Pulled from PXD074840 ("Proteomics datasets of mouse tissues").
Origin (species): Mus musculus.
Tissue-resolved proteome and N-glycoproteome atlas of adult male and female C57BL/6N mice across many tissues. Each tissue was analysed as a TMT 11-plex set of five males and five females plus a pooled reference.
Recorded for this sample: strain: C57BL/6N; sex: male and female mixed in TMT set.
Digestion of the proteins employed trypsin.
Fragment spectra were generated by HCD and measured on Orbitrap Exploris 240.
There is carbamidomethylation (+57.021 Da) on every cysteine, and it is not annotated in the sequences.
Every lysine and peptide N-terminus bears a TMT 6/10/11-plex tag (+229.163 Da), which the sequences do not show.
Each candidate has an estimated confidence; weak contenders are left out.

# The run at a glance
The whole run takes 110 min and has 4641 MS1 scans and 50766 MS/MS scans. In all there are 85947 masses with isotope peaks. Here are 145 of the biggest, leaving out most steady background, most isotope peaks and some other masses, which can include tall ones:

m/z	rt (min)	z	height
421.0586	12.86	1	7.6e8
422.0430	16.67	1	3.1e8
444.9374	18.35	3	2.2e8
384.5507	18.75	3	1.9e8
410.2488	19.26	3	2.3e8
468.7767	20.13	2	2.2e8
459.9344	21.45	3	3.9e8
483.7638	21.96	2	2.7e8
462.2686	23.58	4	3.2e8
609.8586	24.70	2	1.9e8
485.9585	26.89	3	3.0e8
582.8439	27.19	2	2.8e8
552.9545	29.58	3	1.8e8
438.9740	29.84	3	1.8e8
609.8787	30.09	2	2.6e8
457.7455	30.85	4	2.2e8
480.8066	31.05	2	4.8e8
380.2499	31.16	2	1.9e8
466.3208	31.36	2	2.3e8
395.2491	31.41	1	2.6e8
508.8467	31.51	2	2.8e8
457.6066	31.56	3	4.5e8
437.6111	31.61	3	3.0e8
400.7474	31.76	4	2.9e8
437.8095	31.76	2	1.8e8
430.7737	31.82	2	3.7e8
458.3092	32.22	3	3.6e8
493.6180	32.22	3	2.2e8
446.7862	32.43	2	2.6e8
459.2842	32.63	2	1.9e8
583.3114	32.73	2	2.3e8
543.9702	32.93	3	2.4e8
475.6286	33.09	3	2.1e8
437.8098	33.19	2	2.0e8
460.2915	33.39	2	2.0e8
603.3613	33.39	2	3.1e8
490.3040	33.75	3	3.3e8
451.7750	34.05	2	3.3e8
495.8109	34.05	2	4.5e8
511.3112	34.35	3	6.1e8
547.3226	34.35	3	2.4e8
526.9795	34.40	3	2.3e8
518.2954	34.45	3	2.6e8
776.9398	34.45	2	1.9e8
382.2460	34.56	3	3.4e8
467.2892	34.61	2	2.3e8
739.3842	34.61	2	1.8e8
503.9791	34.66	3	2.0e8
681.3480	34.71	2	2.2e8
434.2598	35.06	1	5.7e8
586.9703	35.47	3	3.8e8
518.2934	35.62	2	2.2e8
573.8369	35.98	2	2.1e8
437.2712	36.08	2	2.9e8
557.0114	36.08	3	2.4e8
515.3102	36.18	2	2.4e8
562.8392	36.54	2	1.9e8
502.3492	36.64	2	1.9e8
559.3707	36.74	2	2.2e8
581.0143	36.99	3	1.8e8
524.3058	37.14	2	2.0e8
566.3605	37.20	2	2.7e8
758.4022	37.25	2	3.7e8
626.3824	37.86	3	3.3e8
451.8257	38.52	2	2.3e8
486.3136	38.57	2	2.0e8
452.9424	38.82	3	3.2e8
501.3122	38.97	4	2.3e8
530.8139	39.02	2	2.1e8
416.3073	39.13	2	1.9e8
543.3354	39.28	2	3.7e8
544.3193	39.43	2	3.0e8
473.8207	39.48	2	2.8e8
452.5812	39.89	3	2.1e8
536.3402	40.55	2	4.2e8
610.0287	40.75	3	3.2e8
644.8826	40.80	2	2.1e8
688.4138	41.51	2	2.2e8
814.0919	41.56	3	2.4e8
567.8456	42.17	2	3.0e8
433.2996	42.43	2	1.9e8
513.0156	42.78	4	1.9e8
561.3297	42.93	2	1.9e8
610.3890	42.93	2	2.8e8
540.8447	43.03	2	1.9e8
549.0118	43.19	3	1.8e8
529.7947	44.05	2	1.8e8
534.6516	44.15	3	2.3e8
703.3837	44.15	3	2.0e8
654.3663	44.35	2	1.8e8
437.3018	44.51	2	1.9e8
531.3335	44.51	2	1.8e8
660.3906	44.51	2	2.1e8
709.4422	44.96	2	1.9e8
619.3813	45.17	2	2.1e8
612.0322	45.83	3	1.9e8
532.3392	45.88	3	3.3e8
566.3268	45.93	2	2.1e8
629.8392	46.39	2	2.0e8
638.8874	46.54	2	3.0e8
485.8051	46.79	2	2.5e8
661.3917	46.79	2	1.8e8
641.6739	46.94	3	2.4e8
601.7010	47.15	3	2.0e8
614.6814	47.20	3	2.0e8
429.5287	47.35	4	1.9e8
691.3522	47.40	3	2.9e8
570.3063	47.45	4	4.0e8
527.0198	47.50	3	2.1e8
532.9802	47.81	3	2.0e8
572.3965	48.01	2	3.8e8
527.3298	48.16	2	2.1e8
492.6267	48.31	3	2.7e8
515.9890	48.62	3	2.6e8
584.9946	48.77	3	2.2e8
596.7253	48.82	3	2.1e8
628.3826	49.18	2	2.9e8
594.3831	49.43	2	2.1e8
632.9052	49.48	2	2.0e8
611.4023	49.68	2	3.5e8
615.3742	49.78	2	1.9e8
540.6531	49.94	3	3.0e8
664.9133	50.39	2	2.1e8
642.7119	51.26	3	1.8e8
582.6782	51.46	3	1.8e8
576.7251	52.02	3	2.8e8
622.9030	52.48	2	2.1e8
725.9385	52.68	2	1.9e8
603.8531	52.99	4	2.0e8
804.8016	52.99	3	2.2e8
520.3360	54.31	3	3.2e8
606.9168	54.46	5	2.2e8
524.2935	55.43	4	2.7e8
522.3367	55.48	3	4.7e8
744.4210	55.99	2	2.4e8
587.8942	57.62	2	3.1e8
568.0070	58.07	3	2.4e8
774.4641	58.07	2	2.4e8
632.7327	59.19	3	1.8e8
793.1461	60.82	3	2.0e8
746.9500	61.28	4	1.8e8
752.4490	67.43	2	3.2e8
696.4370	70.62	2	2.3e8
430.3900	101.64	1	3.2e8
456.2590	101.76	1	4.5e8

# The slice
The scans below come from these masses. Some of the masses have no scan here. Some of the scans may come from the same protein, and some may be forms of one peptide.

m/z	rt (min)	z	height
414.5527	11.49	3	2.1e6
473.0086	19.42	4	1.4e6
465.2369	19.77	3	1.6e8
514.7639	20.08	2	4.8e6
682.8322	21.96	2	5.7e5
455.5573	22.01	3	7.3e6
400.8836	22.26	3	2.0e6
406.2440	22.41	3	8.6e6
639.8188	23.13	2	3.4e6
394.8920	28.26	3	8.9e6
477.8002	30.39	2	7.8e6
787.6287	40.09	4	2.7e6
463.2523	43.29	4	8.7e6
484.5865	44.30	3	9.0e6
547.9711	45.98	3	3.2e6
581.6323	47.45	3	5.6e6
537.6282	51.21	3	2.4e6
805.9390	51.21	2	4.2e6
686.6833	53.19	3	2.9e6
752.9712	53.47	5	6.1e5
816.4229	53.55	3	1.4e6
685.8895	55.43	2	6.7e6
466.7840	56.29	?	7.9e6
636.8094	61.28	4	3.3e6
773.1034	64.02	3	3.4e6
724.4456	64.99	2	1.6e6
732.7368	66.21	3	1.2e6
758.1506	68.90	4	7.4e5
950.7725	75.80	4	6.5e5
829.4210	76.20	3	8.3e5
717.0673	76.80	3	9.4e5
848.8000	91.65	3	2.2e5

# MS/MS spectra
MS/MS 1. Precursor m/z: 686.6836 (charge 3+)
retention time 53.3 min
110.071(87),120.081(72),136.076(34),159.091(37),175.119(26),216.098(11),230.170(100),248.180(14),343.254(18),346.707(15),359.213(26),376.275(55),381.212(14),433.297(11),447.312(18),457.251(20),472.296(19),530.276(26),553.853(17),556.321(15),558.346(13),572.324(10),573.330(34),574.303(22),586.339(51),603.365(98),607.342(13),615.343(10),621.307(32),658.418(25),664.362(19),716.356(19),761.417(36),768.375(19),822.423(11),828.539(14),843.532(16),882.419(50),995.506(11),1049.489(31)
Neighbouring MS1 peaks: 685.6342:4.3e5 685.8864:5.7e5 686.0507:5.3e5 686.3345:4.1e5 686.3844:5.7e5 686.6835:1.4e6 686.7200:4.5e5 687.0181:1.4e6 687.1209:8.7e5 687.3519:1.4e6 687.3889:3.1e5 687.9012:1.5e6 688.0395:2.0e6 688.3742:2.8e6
Ranking:
1. FEDFNLQSSPGCAK	0.98
Source protein: Cubilin (Cubn, Q9JLB4)
Ion assignments: intact tag at 230.170, imm. F at 120.081, y1 at 376.275, b5 at 882.419, y5 at 761.417, b3 at 621.307, y4 at 664.362, b4 at 768.375, y2 at 447.312, y5(2+) at 381.212, y3 at 607.342, b6 at 995.506

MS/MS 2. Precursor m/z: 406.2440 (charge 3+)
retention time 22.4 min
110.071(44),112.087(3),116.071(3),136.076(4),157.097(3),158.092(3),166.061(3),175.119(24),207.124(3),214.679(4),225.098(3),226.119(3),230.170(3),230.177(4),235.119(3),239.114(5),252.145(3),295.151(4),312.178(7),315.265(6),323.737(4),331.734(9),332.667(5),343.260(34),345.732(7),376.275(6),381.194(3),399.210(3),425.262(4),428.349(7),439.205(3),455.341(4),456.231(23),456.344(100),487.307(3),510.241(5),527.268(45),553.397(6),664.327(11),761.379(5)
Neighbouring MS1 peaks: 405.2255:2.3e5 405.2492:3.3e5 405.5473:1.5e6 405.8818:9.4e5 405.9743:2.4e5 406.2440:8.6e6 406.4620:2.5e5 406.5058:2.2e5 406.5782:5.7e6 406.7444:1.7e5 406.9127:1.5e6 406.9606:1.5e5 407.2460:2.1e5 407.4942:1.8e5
Ranking:
1. LIPHAGSHR	0.90
Source protein: Gamma-crystallin C (Crygc, Q61597) (or a close relative)
Ion assignments: y5 at 527.268, imm. H at 110.071, y1 at 175.119, y4 at 456.231, y6 at 664.327, b4(2+) at 345.732, y2 at 312.178, y5-NH3 at 510.241, y7 at 761.379, y6(2+) at 332.667, y2-NH3 at 295.151, intact tag at 230.170, y4-NH3 at 439.205, int PH at 235.119, int PH-CO at 207.124, y7(2+) at 381.194, y1-NH3 at 158.092, int SH at 225.098, y3 at 399.210, imm. R-NH3 at 112.087

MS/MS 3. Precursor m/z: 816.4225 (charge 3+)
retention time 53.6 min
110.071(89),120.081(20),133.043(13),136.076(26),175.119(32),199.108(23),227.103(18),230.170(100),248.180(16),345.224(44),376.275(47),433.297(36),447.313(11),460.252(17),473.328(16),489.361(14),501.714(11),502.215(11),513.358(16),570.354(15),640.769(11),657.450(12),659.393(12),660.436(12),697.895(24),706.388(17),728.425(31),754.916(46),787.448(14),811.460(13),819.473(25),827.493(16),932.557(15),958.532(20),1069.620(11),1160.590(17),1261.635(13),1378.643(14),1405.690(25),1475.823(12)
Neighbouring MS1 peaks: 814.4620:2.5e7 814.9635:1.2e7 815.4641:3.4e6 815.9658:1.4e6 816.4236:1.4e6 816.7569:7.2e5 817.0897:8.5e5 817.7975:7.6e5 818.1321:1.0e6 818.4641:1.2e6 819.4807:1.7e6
Ranking:
1. LSTQQSCNTEHLIVFN(deam)GIR	0.99
Source protein: Cubilin (Cubn, Q9JLB4)
Ion assignments: intact tag at 230.170, imm. H at 110.071, y3 at 345.224, y1 at 175.119, y7 at 819.473, imm. F at 120.081, y6 at 706.388, y4 at 460.252, y8 at 932.557, b10 at 1378.643, b5 at 787.448, imm. C(cam) at 133.043, b4 at 659.393, y9 at 1069.620

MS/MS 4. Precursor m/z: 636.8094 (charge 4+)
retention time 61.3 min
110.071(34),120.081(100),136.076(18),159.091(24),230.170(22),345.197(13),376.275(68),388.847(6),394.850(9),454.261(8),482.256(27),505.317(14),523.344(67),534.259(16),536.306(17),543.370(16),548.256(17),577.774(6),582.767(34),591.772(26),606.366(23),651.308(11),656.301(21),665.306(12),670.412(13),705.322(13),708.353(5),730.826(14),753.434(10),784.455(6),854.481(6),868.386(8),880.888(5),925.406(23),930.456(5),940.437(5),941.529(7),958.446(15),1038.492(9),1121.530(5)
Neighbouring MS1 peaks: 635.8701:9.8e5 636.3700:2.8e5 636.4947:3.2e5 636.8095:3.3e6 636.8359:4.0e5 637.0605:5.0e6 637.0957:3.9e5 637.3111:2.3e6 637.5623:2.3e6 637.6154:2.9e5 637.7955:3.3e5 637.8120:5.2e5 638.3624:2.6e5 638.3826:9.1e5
Ranking:
1. DHPESYHSFMWNNFFK	0.99
Source protein: Glucosamine-6-phosphate deaminase 1 (Gnpda1, O88958)
Ion assignments: imm. F at 120.081, y1 at 376.275, y2 at 523.344, imm. H at 110.071, b8-H2O(2+) at 582.767, b2 at 482.256, b8(2+) at 591.772, imm. W at 159.091, intact tag at 230.170, b9-H2O(2+) at 656.301, imm. Y at 136.076, b7(2+) at 548.256, b6 at 958.446, b10(2+) at 730.826, b1 at 345.197, y3 at 670.412, b9(2+) at 665.306, b8(3+) at 394.850, a2 at 454.261, y4 at 784.455, b4 at 708.353, b6-H2O at 940.437, b12(2+) at 880.888, a6 at 930.456

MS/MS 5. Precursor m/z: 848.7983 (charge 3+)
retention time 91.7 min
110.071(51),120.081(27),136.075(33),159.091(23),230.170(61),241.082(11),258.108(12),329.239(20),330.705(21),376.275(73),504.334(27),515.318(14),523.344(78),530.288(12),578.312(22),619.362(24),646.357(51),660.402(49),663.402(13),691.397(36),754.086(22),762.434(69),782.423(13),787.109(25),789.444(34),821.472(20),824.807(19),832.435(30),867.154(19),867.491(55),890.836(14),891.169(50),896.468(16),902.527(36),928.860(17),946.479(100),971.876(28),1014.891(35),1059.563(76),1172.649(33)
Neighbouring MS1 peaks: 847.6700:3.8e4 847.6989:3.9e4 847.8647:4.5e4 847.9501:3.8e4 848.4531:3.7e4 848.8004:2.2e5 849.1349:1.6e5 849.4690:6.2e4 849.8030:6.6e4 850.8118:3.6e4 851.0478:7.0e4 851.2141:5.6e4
Ranking:
1. VWMWNLIQENVLEHFK	0.99
Source protein: Methylmalonic aciduria type A homolog, mitochondrial (Mmaa, Q8C7H1)
Ion assignments: b5 at 946.479, y2 at 523.344, b6 at 1059.563, y1 at 376.275, intact tag at 230.170, imm. H at 110.071, b3 at 646.357, y3 at 660.402, y5 at 902.527, y4 at 789.444, b7 at 1172.649, b4 at 832.435, imm. F at 120.081, imm. W at 159.091, y3(2+) at 330.705, b1 at 329.239, b2 at 515.318, int QE at 258.108

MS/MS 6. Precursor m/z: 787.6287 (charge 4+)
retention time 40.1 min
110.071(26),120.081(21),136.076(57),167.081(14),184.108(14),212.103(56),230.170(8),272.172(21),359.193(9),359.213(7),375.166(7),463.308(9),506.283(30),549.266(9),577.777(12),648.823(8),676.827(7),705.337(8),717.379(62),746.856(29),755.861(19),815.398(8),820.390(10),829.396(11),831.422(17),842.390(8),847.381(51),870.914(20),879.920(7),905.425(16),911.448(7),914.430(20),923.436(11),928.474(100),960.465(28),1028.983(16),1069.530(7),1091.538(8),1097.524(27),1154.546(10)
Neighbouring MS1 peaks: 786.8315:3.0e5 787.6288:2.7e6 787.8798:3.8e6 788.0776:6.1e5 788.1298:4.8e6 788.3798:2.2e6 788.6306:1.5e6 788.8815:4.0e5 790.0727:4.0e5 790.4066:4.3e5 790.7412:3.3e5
Ranking:
1. EVCGGDLHGPTGTFTSPNYPNPNPHPR	0.99
Source protein: Cubilin (Cubn, Q9JLB4)
Ion assignments: y8 at 928.474, y6 at 717.379, imm. Y at 136.076, int PN at 212.103, b6 at 847.381, y4 at 506.283, b13-H2O(2+) at 746.856, b7 at 960.465, b8 at 1097.524, imm. H at 110.071, imm. F at 120.081, y2 at 272.172, b16-H2O(2+) at 914.430, b15-H2O(2+) at 870.914, b13(2+) at 755.861, y7 at 831.422, b18(2+) at 1028.983, int PN-CO at 184.108, b9(2+) at 577.777, b16(2+) at 923.436, b14(2+) at 829.396, b9 at 1154.546, b14-H2O(2+) at 820.390, y6(2+) at 359.193, b8(2+) at 549.266, b12(2+) at 705.337, intact tag at 230.170, y9 at 1091.538, a8 at 1069.530, b15(2+) at 879.920, int PNY at 375.166, y8-NH3 at 911.448, b11(2+) at 676.827, b1 at 359.213

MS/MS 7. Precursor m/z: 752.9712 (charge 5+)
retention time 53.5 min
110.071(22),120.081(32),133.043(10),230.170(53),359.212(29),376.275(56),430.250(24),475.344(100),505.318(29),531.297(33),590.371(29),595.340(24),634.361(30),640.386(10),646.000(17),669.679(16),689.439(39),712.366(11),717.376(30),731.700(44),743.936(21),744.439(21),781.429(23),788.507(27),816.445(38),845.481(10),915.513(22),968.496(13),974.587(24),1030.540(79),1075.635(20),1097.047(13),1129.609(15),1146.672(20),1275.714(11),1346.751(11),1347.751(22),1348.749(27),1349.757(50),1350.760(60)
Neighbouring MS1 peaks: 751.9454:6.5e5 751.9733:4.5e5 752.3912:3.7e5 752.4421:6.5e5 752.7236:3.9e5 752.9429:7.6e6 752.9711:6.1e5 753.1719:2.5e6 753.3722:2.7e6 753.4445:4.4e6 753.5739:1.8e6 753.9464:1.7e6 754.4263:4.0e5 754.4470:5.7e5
Ranking:
1. HIDIHPENTHILDGNAADLQAECDAFEEK	0.90
Source protein: Glucosamine-6-phosphate deaminase 1 (Gnpda1, O88958)
Ion assignments: y1 at 376.275, intact tag at 230.170, b18(3+) at 731.700, b12-H2O(2+) at 816.445, imm. F at 120.081, y3 at 634.361, y2 at 505.318, b3 at 595.340, y4 at 781.429, imm. H at 110.071, b15(3+) at 646.000, b16(3+) at 669.679, b15(2+) at 968.496, b18(2+) at 1097.047, b10(2+) at 712.366, imm. C(cam) at 133.043, b5 at 845.481
Likely also present: EATWVVDVK (2+), giving b2 at 430.250, y2 at 475.344, b3 at 531.297, y3 at 590.371, y4 at 689.439, b4 at 717.376, y5 at 788.507, b6 at 915.513, y6 at 974.587, b7 at 1030.540, y7 at 1075.635, b8 at 1129.609, y8 at 1146.672

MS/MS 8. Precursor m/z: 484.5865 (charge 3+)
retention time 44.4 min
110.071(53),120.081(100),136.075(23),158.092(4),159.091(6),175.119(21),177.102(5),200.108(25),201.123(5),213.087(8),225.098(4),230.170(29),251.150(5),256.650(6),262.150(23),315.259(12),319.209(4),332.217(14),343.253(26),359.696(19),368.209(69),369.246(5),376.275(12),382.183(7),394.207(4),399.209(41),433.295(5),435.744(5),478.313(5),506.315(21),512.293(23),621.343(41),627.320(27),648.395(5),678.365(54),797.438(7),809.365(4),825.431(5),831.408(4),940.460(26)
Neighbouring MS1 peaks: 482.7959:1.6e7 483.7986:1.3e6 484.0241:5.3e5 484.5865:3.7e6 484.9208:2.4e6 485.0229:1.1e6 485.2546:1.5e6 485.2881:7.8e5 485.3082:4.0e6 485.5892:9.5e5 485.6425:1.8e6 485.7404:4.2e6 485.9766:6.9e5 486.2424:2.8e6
Ranking:
1. IYDGFDIHSR	0.99
Source protein: Cubilin (Cubn, Q9JLB4)
Ion assignments: imm. F at 120.081, b4 at 678.365, imm. H at 110.071, b3 at 621.343, y3 at 399.209, intact tag at 230.170, y5 at 627.320, b6 at 940.460, b1 at 343.253, y3(2+) at 200.108, y2 at 262.150, y4 at 512.293, imm. Y at 136.075, b2 at 506.315, y1 at 175.119, a1 at 315.259, a5 at 797.438, y3-NH3 at 382.183, y4(2+) at 256.650, b5 at 825.431, int IH at 251.150, int HS at 225.098, y7 at 831.408, y1-NH3 at 158.092

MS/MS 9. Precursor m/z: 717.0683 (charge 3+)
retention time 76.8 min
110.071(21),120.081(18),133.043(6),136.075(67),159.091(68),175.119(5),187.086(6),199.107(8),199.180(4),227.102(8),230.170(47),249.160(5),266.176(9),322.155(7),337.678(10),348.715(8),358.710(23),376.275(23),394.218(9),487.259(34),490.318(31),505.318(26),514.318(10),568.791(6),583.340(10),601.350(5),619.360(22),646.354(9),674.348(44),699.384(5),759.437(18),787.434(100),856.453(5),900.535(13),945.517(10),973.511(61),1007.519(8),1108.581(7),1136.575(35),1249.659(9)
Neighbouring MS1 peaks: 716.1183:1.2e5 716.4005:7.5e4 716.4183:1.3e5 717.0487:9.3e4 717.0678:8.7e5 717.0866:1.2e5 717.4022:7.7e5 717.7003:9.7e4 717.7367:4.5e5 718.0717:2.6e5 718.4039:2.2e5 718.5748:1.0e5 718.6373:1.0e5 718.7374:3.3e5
Ranking:
1. GLNCIWYIIAPENK	0.99
Source protein: Cubilin (Cubn, Q9JLB4)
Ion assignments: b5 at 787.434, imm. W at 159.091, imm. Y at 136.075, b6 at 973.511, intact tag at 230.170, b4 at 674.348, b7 at 1136.575, y2 at 490.318, y1 at 376.275, y4(2+) at 358.710, y3 at 619.360, a5 at 759.437, y6 at 900.535, b3 at 514.318, a6 at 945.517, b8 at 1249.659, a4 at 646.354, int PE at 227.102, int PE-CO at 199.107, a7 at 1108.581, imm. C(cam) at 133.043, y4-NH3 at 699.384, y3-H2O at 601.350

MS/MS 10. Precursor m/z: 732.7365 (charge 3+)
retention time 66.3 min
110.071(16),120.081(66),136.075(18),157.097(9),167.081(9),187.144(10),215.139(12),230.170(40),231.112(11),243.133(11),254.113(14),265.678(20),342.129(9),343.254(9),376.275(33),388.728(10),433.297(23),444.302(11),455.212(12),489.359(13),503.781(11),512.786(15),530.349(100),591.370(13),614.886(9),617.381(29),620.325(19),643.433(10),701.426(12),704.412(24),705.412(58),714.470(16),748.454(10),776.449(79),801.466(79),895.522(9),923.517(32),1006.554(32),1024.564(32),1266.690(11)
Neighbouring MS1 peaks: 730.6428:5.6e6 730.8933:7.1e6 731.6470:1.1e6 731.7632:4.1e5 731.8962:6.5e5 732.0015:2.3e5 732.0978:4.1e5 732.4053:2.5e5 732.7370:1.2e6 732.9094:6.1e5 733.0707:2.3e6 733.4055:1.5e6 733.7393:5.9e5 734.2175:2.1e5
Ranking:
1. LTFNAFTLEEPSSPGK	0.99
Source protein: Cubilin (Cubn, Q9JLB4)
Ion assignments: y3 at 530.349, y6 at 801.466, b5 at 776.449, imm. F at 120.081, b4 at 705.412, intact tag at 230.170, y1 at 376.275, b6 at 923.517, b7 at 1024.564, b7-H2O at 1006.554, y4 at 617.381, y5 at 704.412, y2 at 433.297, y3(2+) at 265.678, b3 at 591.370, int TL at 215.139, b9 at 1266.690, b2 at 444.302, int LE at 243.133, a5 at 748.454, int TL-CO at 187.144, a6 at 895.522, b1 at 343.254

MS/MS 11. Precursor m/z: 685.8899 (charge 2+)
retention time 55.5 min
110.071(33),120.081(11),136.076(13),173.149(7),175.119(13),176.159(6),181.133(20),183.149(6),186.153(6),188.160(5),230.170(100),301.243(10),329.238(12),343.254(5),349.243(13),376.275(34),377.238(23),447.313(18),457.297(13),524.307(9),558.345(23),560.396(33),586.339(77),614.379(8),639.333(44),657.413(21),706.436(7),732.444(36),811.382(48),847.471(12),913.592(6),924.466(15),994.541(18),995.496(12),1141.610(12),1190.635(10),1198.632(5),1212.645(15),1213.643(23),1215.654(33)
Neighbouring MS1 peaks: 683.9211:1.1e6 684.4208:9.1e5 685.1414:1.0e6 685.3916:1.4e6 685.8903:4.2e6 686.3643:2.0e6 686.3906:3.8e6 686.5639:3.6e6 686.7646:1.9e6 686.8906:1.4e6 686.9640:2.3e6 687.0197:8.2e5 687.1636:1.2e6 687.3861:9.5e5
Ranking:
1. FFDGDLAK	0.99
Source protein: Glucosamine-6-phosphate deaminase 1 (Gnpda1, O88958)
Ion assignments: intact tag at 230.170, b5 at 811.382, b3 at 639.333, y5 at 732.444, y1 at 376.275, y3 at 560.396, b1 at 377.238, y4-H2O at 657.413, y7 at 994.541, y2 at 447.313, b6 at 924.466, a1 at 349.243, y6 at 847.471, b7 at 995.496, imm. F at 120.081, b2 at 524.307

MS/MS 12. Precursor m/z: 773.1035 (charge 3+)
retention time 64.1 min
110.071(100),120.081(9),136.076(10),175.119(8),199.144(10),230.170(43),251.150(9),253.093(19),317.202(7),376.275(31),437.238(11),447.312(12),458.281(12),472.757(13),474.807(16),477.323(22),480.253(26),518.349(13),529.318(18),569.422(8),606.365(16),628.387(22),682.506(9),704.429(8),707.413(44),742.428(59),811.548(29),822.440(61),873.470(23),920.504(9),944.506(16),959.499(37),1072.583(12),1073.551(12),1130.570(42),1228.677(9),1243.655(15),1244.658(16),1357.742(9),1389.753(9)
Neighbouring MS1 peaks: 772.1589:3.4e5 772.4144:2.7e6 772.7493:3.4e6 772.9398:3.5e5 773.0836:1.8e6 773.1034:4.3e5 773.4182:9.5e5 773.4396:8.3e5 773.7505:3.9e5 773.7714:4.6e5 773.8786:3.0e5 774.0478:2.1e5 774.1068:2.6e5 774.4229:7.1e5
Ranking:
1. LIILEHYSQASEWAAK	0.99
Source protein: Glucosamine-6-phosphate deaminase 1 (Gnpda1, O88958)
Ion assignments: imm. H at 110.071, intact tag at 230.170, y1 at 376.275, b5 at 811.548, b6(2+) at 474.807, y3 at 518.349, y2 at 447.312, imm. Y at 136.076, b4 at 682.506, y6 at 920.504, y4 at 704.429, b3 at 569.422
Likely also present: VEAVNMAEGIIHDTETK (3+), giving b2 at 458.281, y2 at 477.323, b3 at 529.318, y3 at 606.365, b4 at 628.387, y4 at 707.413, b5 at 742.428, y5 at 822.440, b6 at 873.470, b7 at 944.506, y6 at 959.499, y7 at 1072.583, b8 at 1073.551, b9 at 1130.570, b10 at 1243.655

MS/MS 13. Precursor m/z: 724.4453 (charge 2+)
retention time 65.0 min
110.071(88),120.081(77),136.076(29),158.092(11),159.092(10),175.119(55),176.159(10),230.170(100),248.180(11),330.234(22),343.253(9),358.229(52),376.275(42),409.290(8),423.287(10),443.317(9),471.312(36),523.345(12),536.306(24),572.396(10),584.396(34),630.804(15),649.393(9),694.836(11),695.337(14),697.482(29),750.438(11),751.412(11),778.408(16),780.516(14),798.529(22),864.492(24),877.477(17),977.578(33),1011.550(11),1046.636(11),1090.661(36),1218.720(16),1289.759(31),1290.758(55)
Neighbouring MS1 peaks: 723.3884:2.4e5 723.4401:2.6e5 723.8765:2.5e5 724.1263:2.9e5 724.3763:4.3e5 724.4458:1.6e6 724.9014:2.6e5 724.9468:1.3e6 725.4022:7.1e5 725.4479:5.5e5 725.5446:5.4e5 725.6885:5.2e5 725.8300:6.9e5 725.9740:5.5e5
Ranking:
1. QIILTFTNLR	0.99
Source protein: Cubilin (Cubn, Q9JLB4)
Ion assignments: intact tag at 230.170, imm. F at 120.081, y1 at 175.119, b1 at 358.229, b2 at 471.312, y9 at 1090.661, b3 at 584.396, y8 at 977.578, b4 at 697.482, y7 at 864.492, b5 at 798.529, a1 at 330.234, b5-H2O at 780.516, y1-NH3 at 158.092, b7 at 1046.636, y6 at 751.412, a2 at 443.317

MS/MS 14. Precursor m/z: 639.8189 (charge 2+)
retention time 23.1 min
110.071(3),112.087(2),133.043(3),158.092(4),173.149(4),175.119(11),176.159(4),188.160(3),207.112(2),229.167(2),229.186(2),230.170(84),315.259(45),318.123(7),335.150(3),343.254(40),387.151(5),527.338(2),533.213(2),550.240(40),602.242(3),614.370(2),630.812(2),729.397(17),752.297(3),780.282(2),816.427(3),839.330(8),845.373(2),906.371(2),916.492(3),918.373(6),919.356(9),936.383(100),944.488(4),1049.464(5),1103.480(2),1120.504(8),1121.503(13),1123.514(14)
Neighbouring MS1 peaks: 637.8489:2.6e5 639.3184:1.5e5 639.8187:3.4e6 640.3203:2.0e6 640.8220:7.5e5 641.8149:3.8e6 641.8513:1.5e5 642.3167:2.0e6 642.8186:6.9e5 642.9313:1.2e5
Ranking:
1. IPSSDSQCR	0.99
Source protein: Cubilin (Cubn, Q9JLB4)
Ion assignments: y8 at 936.383, intact tag at 230.170, a1 at 315.259, y4 at 550.240, b1 at 343.254, b5 at 729.397, y1 at 175.119, y8-NH3 at 919.356, y7 at 839.330, y2-NH3 at 318.123, y8-H2O at 918.373, int PSSD at 387.151, b7 at 944.488, y1-NH3 at 158.092, b6 at 816.427, imm. C(cam) at 133.043, int PSSDSQ at 602.242, y2 at 335.150, y6 at 752.297, a7 at 916.492, precursor-H2O(2+) at 630.812, b3 at 527.338, imm. R-NH3 at 112.087, b4 at 614.370, y4-NH3 at 533.213

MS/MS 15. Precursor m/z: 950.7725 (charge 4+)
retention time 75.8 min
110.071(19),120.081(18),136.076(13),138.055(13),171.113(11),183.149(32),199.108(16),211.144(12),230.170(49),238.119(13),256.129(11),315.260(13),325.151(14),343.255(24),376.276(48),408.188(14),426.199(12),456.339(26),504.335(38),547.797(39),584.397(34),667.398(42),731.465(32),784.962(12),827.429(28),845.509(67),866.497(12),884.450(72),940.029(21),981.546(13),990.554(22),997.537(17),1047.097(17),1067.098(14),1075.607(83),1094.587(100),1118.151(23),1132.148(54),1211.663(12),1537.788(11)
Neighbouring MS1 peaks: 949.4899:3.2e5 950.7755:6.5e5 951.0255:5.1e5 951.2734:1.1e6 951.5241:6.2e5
Ranking:
1. IIQFNPGPDKYFTLGLPTGSTPLGCYQK	0.99
Source protein: Glucosamine-6-phosphate deaminase 1 (Gnpda1, O88958)
Ion assignments: y7 at 1094.587, b15(2+) at 1075.607, y5 at 884.450, b5 at 845.509, b16(2+) at 1132.148, intact tag at 230.170, y1 at 376.276, y3 at 667.398, y7(2+) at 547.797, y2 at 504.335, b3 at 584.397, b4 at 731.465, int LP-CO at 183.149, y4 at 827.429, b2 at 456.339, b1 at 343.255, b13(2+) at 990.554, b12(2+) at 940.029, imm. F at 120.081, b14(2+) at 1047.097, y6 at 997.537, int PT at 199.108, b15-NH3(2+) at 1067.098, int PTG-H2O at 238.119, imm. Y at 136.076, a1 at 315.260, b13-H2O(2+) at 981.546, int LP at 211.144, b11(2+) at 866.497, b9 at 1211.663, b10(2+) at 784.962, int LG at 171.113, int PTG at 256.129, y12 at 1537.788

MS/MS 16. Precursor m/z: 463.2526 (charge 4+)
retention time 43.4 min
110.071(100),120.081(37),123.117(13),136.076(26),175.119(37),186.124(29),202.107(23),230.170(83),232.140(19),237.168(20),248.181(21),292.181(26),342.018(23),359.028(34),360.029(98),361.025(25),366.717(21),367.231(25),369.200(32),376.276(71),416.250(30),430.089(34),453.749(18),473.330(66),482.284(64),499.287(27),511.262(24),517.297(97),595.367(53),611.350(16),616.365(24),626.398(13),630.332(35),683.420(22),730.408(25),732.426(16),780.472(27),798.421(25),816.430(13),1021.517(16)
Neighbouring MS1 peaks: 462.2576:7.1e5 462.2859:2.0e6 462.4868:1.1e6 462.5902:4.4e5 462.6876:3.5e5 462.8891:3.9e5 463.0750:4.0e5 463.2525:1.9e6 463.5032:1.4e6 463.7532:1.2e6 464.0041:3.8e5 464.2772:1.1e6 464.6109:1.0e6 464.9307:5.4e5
Ranking:
1. WTVNVDSSHIIHGR	0.99
Source protein: Cubilin (Cubn, Q9JLB4)
Ion assignments: imm. H at 110.071, b2 at 517.297, intact tag at 230.170, y4 at 482.284, y5 at 595.367, y1 at 175.119, y3 at 369.200, b1 at 416.250, b2-H2O at 499.287, b4 at 730.408, y9(2+) at 511.262, b3 at 616.365, y6(2+) at 366.717, y2 at 232.140, y8(2+) at 453.749, y6 at 732.426, y9 at 1021.517

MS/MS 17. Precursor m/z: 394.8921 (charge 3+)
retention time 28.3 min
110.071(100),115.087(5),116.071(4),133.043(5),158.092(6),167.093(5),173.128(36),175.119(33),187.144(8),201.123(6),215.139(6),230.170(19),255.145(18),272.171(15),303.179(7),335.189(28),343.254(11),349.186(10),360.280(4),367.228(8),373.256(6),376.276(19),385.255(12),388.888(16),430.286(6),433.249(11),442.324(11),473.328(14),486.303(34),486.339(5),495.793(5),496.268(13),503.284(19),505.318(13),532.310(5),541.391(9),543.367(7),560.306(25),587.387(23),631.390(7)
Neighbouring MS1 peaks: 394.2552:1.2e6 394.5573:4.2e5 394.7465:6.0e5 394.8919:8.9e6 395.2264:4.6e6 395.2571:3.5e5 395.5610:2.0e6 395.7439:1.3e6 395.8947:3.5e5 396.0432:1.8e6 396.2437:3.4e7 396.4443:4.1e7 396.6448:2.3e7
Ranking:
1. LCGHTLPR	0.99
Source protein: Cubilin (Cubn, Q9JLB4)
Ion assignments: imm. H at 110.071, y4 at 486.303, y1 at 175.119, b3 at 560.306, intact tag at 230.170, b2 at 503.284, y2-NH3 at 255.145, precursor-H2O(3+) at 388.888, y2 at 272.171, y3 at 385.255, b1 at 343.254, b4(2+) at 349.186, int TL-CO at 187.144, y5-H2O(2+) at 303.179, int TL at 215.139, y1-NH3 at 158.092, imm. C(cam) at 133.043, a3 at 532.310

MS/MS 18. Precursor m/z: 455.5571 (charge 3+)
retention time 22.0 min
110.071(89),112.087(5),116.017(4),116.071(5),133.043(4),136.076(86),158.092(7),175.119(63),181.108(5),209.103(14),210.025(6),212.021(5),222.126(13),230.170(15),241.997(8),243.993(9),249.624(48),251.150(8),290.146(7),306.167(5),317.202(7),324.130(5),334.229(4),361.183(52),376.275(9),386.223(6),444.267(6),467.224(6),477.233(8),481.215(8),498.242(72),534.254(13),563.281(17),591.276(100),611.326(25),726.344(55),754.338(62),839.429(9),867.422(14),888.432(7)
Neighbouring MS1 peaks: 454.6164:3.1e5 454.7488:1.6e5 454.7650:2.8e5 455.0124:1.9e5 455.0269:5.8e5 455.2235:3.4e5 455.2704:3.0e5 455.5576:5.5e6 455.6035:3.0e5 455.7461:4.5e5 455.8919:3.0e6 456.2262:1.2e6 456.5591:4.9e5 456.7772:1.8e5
Ranking:
1. SCGGYLHADR	0.99
Source protein: Cubilin (Cubn, Q9JLB4)
Ion assignments: b4 at 591.276, imm. H at 110.071, imm. Y at 136.076, y4 at 498.242, y1 at 175.119, b5 at 754.338, a5 at 726.344, y3 at 361.183, y4(2+) at 249.624, y5 at 611.326, a4 at 563.281, intact tag at 230.170, b6 at 867.422, int HA at 209.103, b3 at 534.254, a6 at 839.429, b2 at 477.233, int LH at 251.150, y4-NH3 at 481.215, b1 at 317.202, y1-NH3 at 158.092, y2 at 290.146, y8 at 888.432, imm. R-NH3 at 112.087, int HA-CO at 181.108, y5(2+) at 306.167, int HAD at 324.130, imm. C(cam) at 133.043

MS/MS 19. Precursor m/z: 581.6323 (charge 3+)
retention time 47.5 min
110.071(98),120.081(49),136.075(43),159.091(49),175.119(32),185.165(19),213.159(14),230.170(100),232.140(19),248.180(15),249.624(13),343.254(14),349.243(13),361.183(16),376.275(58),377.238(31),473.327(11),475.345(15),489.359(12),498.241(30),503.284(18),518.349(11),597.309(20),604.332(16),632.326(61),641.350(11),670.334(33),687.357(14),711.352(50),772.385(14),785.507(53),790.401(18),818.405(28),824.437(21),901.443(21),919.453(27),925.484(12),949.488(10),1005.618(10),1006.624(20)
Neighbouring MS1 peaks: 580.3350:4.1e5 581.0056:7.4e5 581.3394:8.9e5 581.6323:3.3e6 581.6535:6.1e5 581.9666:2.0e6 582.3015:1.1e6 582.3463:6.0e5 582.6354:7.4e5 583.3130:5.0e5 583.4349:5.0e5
Ranking:
1. ICEWTINVHEGR	0.99
Source protein: Cubilin (Cubn, Q9JLB4)
Ion assignments: intact tag at 230.170, imm. H at 110.071, b3 at 632.326, y6 at 711.352, imm. W at 159.091, y1 at 175.119, y4 at 498.241, b4 at 818.405, b5 at 919.453, y7 at 824.437, b5-H2O at 901.443, y5 at 597.309, y2 at 232.140, b2 at 503.284, a3 at 604.332, y3 at 361.183, b1 at 343.254, y4(2+) at 249.624, y8 at 925.484

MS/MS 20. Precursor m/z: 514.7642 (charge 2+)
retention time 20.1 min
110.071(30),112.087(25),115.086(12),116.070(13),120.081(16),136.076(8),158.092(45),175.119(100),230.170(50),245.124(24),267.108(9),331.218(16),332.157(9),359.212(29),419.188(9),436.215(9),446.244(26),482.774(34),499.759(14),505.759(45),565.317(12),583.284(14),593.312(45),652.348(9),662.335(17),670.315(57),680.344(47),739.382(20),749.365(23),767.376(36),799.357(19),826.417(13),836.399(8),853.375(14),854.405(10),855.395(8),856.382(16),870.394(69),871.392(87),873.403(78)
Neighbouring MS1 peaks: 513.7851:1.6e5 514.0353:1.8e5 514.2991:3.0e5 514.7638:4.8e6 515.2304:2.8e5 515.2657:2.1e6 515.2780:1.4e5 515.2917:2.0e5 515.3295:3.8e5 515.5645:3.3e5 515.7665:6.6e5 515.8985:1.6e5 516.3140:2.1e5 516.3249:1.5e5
Ranking:
1. ESFSSSR	0.99
Source protein: Cubilin (Cubn, Q9JLB4)
Ion assignments: y1 at 175.119, y6 at 670.315, intact tag at 230.170, b4 at 680.344, y1-NH3 at 158.092, precursor-H2O(2+) at 505.759, b3 at 593.312, b5 at 767.376, b1 at 359.212, b2 at 446.244, imm. R-NH3 at 112.087, y2-NH3 at 245.124, b5-H2O at 749.365, a5 at 739.382, b4-H2O at 662.335, a1 at 331.218, imm. F at 120.081, y5 at 583.284, a6 at 826.417, a3 at 565.317, b6 at 854.405, a4 at 652.348, y3-NH3 at 332.157, y4 at 436.215, y4-NH3 at 419.188, b6-H2O at 836.399

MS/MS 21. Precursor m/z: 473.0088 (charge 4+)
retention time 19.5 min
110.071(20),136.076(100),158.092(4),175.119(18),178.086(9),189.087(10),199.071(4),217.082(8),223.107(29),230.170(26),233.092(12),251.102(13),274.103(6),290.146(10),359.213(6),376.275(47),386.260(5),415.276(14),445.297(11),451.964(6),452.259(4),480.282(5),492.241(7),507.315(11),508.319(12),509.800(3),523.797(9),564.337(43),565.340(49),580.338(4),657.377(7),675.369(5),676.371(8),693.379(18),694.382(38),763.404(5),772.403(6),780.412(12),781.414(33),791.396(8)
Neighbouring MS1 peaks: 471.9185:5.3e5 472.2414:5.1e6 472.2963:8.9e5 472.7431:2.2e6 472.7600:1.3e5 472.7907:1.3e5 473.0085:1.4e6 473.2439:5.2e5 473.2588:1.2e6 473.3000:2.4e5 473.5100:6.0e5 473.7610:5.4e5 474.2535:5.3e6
Ranking:
1. KENESLTHSTER	0.90
Source protein: Palladin (Palld, Q9ET54)
Ion assignments: intact tag at 230.170, imm. H at 110.071, y1 at 175.119, b5(2+) at 523.797, y4 at 492.241, b4(2+) at 480.282, b6(2+) at 580.338, y1-NH3 at 158.092

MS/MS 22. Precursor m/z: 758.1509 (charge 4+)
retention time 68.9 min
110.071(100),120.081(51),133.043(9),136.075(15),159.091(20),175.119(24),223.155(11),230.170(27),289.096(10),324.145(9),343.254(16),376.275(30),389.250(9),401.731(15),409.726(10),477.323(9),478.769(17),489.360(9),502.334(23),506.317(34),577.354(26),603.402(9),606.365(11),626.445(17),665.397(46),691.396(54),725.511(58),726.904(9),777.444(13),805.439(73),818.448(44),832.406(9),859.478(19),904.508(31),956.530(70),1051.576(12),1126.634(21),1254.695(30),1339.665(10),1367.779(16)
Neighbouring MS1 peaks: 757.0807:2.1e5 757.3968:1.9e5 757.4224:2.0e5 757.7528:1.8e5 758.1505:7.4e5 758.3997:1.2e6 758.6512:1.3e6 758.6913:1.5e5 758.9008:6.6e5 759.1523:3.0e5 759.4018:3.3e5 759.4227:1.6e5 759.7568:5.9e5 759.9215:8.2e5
Ranking:
1. LYANNVFCQWHIQGLPGHYLTIR	0.99
Source protein: Cubilin (Cubn, Q9JLB4)
Ion assignments: imm. H at 110.071, b5 at 805.439, y8 at 956.530, b4 at 691.396, imm. F at 120.081, y5 at 665.397, b2 at 506.317, b6 at 904.508, y11 at 1254.695, intact tag at 230.170, b3 at 577.354, y1 at 175.119, y4 at 502.334, y10 at 1126.634, imm. W at 159.091, y7 at 859.478, y8(2+) at 478.769, y12 at 1367.779, b1 at 343.254, imm. Y at 136.075, y6(2+) at 401.731, a5 at 777.444, b7 at 1051.576, b9 at 1339.665, int CQ at 289.096, imm. C(cam) at 133.043, y3 at 389.250, int WH at 324.145

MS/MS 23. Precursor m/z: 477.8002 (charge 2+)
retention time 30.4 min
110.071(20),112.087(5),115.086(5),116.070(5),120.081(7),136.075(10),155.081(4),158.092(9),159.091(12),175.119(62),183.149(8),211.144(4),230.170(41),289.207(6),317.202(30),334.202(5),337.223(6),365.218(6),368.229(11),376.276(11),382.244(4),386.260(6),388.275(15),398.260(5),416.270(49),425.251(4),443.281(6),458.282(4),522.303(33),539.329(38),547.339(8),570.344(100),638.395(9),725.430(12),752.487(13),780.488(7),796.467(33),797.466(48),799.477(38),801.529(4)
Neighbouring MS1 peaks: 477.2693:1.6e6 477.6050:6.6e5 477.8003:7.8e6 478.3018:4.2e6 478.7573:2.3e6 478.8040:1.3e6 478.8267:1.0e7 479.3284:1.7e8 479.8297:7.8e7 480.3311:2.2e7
Ranking:
1. SVPGPIR	0.95
Source protein: Cubilin (Cubn, Q9JLB4)
Ion assignments: b4 at 570.344, y1 at 175.119, b2 at 416.270, intact tag at 230.170, y5 at 539.329, y5-NH3 at 522.303, b1 at 317.202, a2 at 388.275, a6 at 752.487, y3-NH3 at 368.229, y6 at 638.395, y1-NH3 at 158.092, int PI-CO at 183.149, b6 at 780.488, a1 at 289.207, int PGPI at 365.218, imm. R-NH3 at 112.087, b2-H2O at 398.260, int PG at 155.081, y4-NH3 at 425.251, int PI at 211.144

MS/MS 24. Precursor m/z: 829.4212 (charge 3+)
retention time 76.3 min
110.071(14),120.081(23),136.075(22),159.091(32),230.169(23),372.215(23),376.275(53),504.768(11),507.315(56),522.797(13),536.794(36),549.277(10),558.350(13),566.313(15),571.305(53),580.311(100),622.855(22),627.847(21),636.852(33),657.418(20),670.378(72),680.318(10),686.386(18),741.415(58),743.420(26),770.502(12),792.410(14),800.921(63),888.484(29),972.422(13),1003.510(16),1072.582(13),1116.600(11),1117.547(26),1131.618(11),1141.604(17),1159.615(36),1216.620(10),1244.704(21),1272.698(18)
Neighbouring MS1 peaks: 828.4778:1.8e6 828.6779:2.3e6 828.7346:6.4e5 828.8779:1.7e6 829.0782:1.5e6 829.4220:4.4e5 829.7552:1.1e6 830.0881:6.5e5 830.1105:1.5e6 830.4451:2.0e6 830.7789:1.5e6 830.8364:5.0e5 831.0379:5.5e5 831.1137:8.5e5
Ranking:
1. SLQVLEGCWVLYEMPNYR	0.90
Source protein: Gamma-crystallin C (Crygc, Q61597)
Ion assignments: imm. W at 159.091, intact tag at 230.169, imm. Y at 136.075, b4 at 657.418, b3 at 558.350, y7 at 972.422, b5 at 770.502, b8 at 1116.600, y4 at 549.277, y5 at 680.318

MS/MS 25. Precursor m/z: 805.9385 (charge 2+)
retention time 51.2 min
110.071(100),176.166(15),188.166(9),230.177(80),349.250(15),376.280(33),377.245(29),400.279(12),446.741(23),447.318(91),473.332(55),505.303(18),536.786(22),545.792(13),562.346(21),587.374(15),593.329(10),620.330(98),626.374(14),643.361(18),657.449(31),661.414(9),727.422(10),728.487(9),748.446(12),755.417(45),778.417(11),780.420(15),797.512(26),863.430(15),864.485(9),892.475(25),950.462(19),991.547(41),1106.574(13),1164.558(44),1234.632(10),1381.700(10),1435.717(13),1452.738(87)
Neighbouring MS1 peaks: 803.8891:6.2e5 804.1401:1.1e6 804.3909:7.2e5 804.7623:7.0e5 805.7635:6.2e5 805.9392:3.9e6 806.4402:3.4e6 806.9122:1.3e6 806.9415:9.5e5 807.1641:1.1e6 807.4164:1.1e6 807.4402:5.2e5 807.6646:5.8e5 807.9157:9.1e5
Ranking:
1. FQDWGSVDAK	0.90
Source protein: Gamma-crystallin C (Crygc, Q61597)
Ion assignments: b3 at 620.330, y2 at 447.318, b8 at 1164.558, y7 at 991.547, y1 at 376.280, b1 at 377.245, y3 at 562.346, b6 at 950.462, b2 at 505.303, a1 at 349.250, b5 at 863.430, y8 at 1106.574, y5 at 748.446, y9 at 1234.632, y4 at 661.414

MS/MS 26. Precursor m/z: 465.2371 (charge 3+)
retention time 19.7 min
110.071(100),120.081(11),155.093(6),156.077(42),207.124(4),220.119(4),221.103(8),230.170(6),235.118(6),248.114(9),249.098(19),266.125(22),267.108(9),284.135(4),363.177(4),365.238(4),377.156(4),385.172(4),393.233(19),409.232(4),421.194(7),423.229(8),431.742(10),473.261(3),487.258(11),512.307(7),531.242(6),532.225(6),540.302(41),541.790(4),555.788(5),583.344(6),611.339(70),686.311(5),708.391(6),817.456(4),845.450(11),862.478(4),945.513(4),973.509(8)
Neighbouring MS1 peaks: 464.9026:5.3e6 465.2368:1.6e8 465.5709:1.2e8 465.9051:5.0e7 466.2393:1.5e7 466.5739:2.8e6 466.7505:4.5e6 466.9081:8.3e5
Ranking: not identified

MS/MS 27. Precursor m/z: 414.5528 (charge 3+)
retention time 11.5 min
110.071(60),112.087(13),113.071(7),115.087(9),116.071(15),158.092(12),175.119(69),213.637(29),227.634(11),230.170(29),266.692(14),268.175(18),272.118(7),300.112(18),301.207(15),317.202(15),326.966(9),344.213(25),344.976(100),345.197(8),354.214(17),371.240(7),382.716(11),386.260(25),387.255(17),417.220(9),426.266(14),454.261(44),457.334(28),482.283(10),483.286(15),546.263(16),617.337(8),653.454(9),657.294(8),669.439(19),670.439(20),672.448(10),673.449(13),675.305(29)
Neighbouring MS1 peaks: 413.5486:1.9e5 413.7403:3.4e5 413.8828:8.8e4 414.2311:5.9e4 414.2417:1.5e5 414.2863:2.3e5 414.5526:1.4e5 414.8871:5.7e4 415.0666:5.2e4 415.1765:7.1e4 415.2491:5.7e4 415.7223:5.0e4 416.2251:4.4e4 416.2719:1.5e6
Ranking:
1. SHIEENQR	0.99
Source protein: Regulator of microtubule dynamics protein 3 (Rmdn3, Q3UJU9)
Ion assignments: y1 at 175.119, imm. H at 110.071, b2 at 454.261, y5 at 675.305, intact tag at 230.170, y4 at 546.263, b1 at 317.202, a2 at 426.266, imm. R-NH3 at 112.087, y1-NH3 at 158.092, b2(2+) at 227.634, y3 at 417.220, y5-H2O at 657.294

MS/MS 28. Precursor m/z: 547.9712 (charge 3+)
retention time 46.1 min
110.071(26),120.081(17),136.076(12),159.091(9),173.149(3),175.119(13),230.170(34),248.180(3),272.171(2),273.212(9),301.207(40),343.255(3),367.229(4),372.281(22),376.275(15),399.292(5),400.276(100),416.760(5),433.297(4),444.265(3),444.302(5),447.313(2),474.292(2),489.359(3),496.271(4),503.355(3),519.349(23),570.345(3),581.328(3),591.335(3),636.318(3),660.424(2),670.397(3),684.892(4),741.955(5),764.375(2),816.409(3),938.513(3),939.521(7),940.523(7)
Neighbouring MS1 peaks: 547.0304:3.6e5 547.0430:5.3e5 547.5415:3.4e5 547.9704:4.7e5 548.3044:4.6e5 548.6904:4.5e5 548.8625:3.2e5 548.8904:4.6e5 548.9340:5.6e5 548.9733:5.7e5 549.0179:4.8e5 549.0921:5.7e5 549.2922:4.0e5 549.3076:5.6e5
Ranking:
1. EYNQAFGNLK	0.90
Source protein: Cubilin (Cubn, Q9JLB4)
Ion assignments: intact tag at 230.170, imm. F at 120.081, y1 at 376.275, imm. Y at 136.076, y2 at 489.359, b3 at 636.318, y4 at 660.424, b4 at 764.375

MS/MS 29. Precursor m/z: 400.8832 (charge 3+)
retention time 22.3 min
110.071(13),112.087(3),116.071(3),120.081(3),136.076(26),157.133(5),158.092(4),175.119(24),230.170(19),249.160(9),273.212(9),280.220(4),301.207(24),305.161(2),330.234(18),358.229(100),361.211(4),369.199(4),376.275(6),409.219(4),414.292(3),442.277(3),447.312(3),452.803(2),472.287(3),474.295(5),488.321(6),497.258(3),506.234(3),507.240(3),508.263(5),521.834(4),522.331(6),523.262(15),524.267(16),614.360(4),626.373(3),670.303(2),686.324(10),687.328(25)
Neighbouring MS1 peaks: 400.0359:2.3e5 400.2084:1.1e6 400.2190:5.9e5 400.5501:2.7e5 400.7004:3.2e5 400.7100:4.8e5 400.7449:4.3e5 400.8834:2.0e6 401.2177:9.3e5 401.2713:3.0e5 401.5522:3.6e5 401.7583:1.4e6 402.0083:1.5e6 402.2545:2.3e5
Ranking:
1. MLTEQGHR	0.90
Source protein: Methylmalonic aciduria type A homolog, mitochondrial (Mmaa, Q8C7H1)
Ion assignments: y1 at 175.119, intact tag at 230.170, imm. H at 110.071, b2 at 474.295, y1-NH3 at 158.092, b1 at 361.211, y3 at 369.199, imm. R-NH3 at 112.087, y4 at 497.258

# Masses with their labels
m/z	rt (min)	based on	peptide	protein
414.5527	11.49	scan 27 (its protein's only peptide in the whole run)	SHIEENQR	Rmdn3 (rests on one peptide)
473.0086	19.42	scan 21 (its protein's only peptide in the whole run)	KENESLTHSTER	Palld (rests on one peptide)
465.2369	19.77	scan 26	unknown	-
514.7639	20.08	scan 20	ESFSSSR	Cubn
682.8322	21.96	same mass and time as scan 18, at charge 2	SCGGYLHADR	Cubn
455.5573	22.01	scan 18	SCGGYLHADR	Cubn
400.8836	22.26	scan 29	MLTEQGHR	Mmaa
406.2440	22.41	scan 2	LIPHAGSHR	Crygc (or a close relative)
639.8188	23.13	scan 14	IPSSDSQCR	Cubn
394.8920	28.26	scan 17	LCGHTLPR	Cubn
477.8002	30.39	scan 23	SVPGPIR	Cubn
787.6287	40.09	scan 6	EVCGGDLHGPTGTFTSPNYPNPNPHPR	Cubn
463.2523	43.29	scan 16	WTVNVDSSHIIHGR	Cubn
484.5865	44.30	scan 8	IYDGFDIHSR	Cubn
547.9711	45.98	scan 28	EYNQAFGNLK	Cubn
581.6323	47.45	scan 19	ICEWTINVHEGR	Cubn
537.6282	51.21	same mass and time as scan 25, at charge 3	FQDWGSVDAK	Crygc
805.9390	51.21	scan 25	FQDWGSVDAK	Crygc
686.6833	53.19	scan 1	FEDFNLQSSPGCAK	Cubn
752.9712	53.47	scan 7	HIDIHPENTHILDGNAADLQAECDAFEEK	Gnpda1
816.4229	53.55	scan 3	LSTQQSCNTEHLIVFN(deam)GIR	Cubn
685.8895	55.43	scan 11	FFDGDLAK	Gnpda1
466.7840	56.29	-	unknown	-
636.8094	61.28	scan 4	DHPESYHSFMWNNFFK	Gnpda1
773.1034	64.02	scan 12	LIILEHYSQASEWAAK	Gnpda1
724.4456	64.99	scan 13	QIILTFTNLR	Cubn
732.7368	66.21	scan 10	LTFNAFTLEEPSSPGK	Cubn
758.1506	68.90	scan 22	LYANNVFCQWHIQGLPGHYLTIR	Cubn
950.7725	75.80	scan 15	IIQFNPGPDKYFTLGLPTGSTPLGCYQK	Gnpda1
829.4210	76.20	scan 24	SLQVLEGCWVLYEMPNYR	Crygc
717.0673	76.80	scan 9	GLNCIWYIIAPENK	Cubn
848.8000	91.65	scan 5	VWMWNLIQENVLEHFK	Mmaa

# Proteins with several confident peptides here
- Scans 1, 3, 6, 8, 9, 10, 13, 14, 16, 17, 18, 19, 20, 22, 23 and 28: 16 peptides of Cubilin (Cubn, Q9JLB4). These scans cover residues 1880-1893, 1912-1921, 1932-1938, 2057-2063, 2091-2100, 2296-2303, 2356-2392, 2450-2517, 2853-2861, 3182-3195, 3199-3214 and 3398-3407 of its 3623 residues.
- Scans 2, 24 and 25: 3 peptides of Gamma-crystallin C (Crygc, Q61597). These scans cover residues 81-89, 123-140 and 154-163 of its 174 residues. 1 of the peptides could also come from a close relative.
- Scans 4, 7, 11, 12 and 15: 5 peptides of Glucosamine-6-phosphate deaminase 1 (Gnpda1, O88958). These scans cover residues 3-18, 24-51, 80-124 and 173-180 of its 289 residues.
- Scans 5 and 29: 2 peptides of Methylmalonic aciduria type A homolog, mitochondrial (Mmaa, Q8C7H1). These scans cover residues 163-170 and 362-377 of its 415 residues.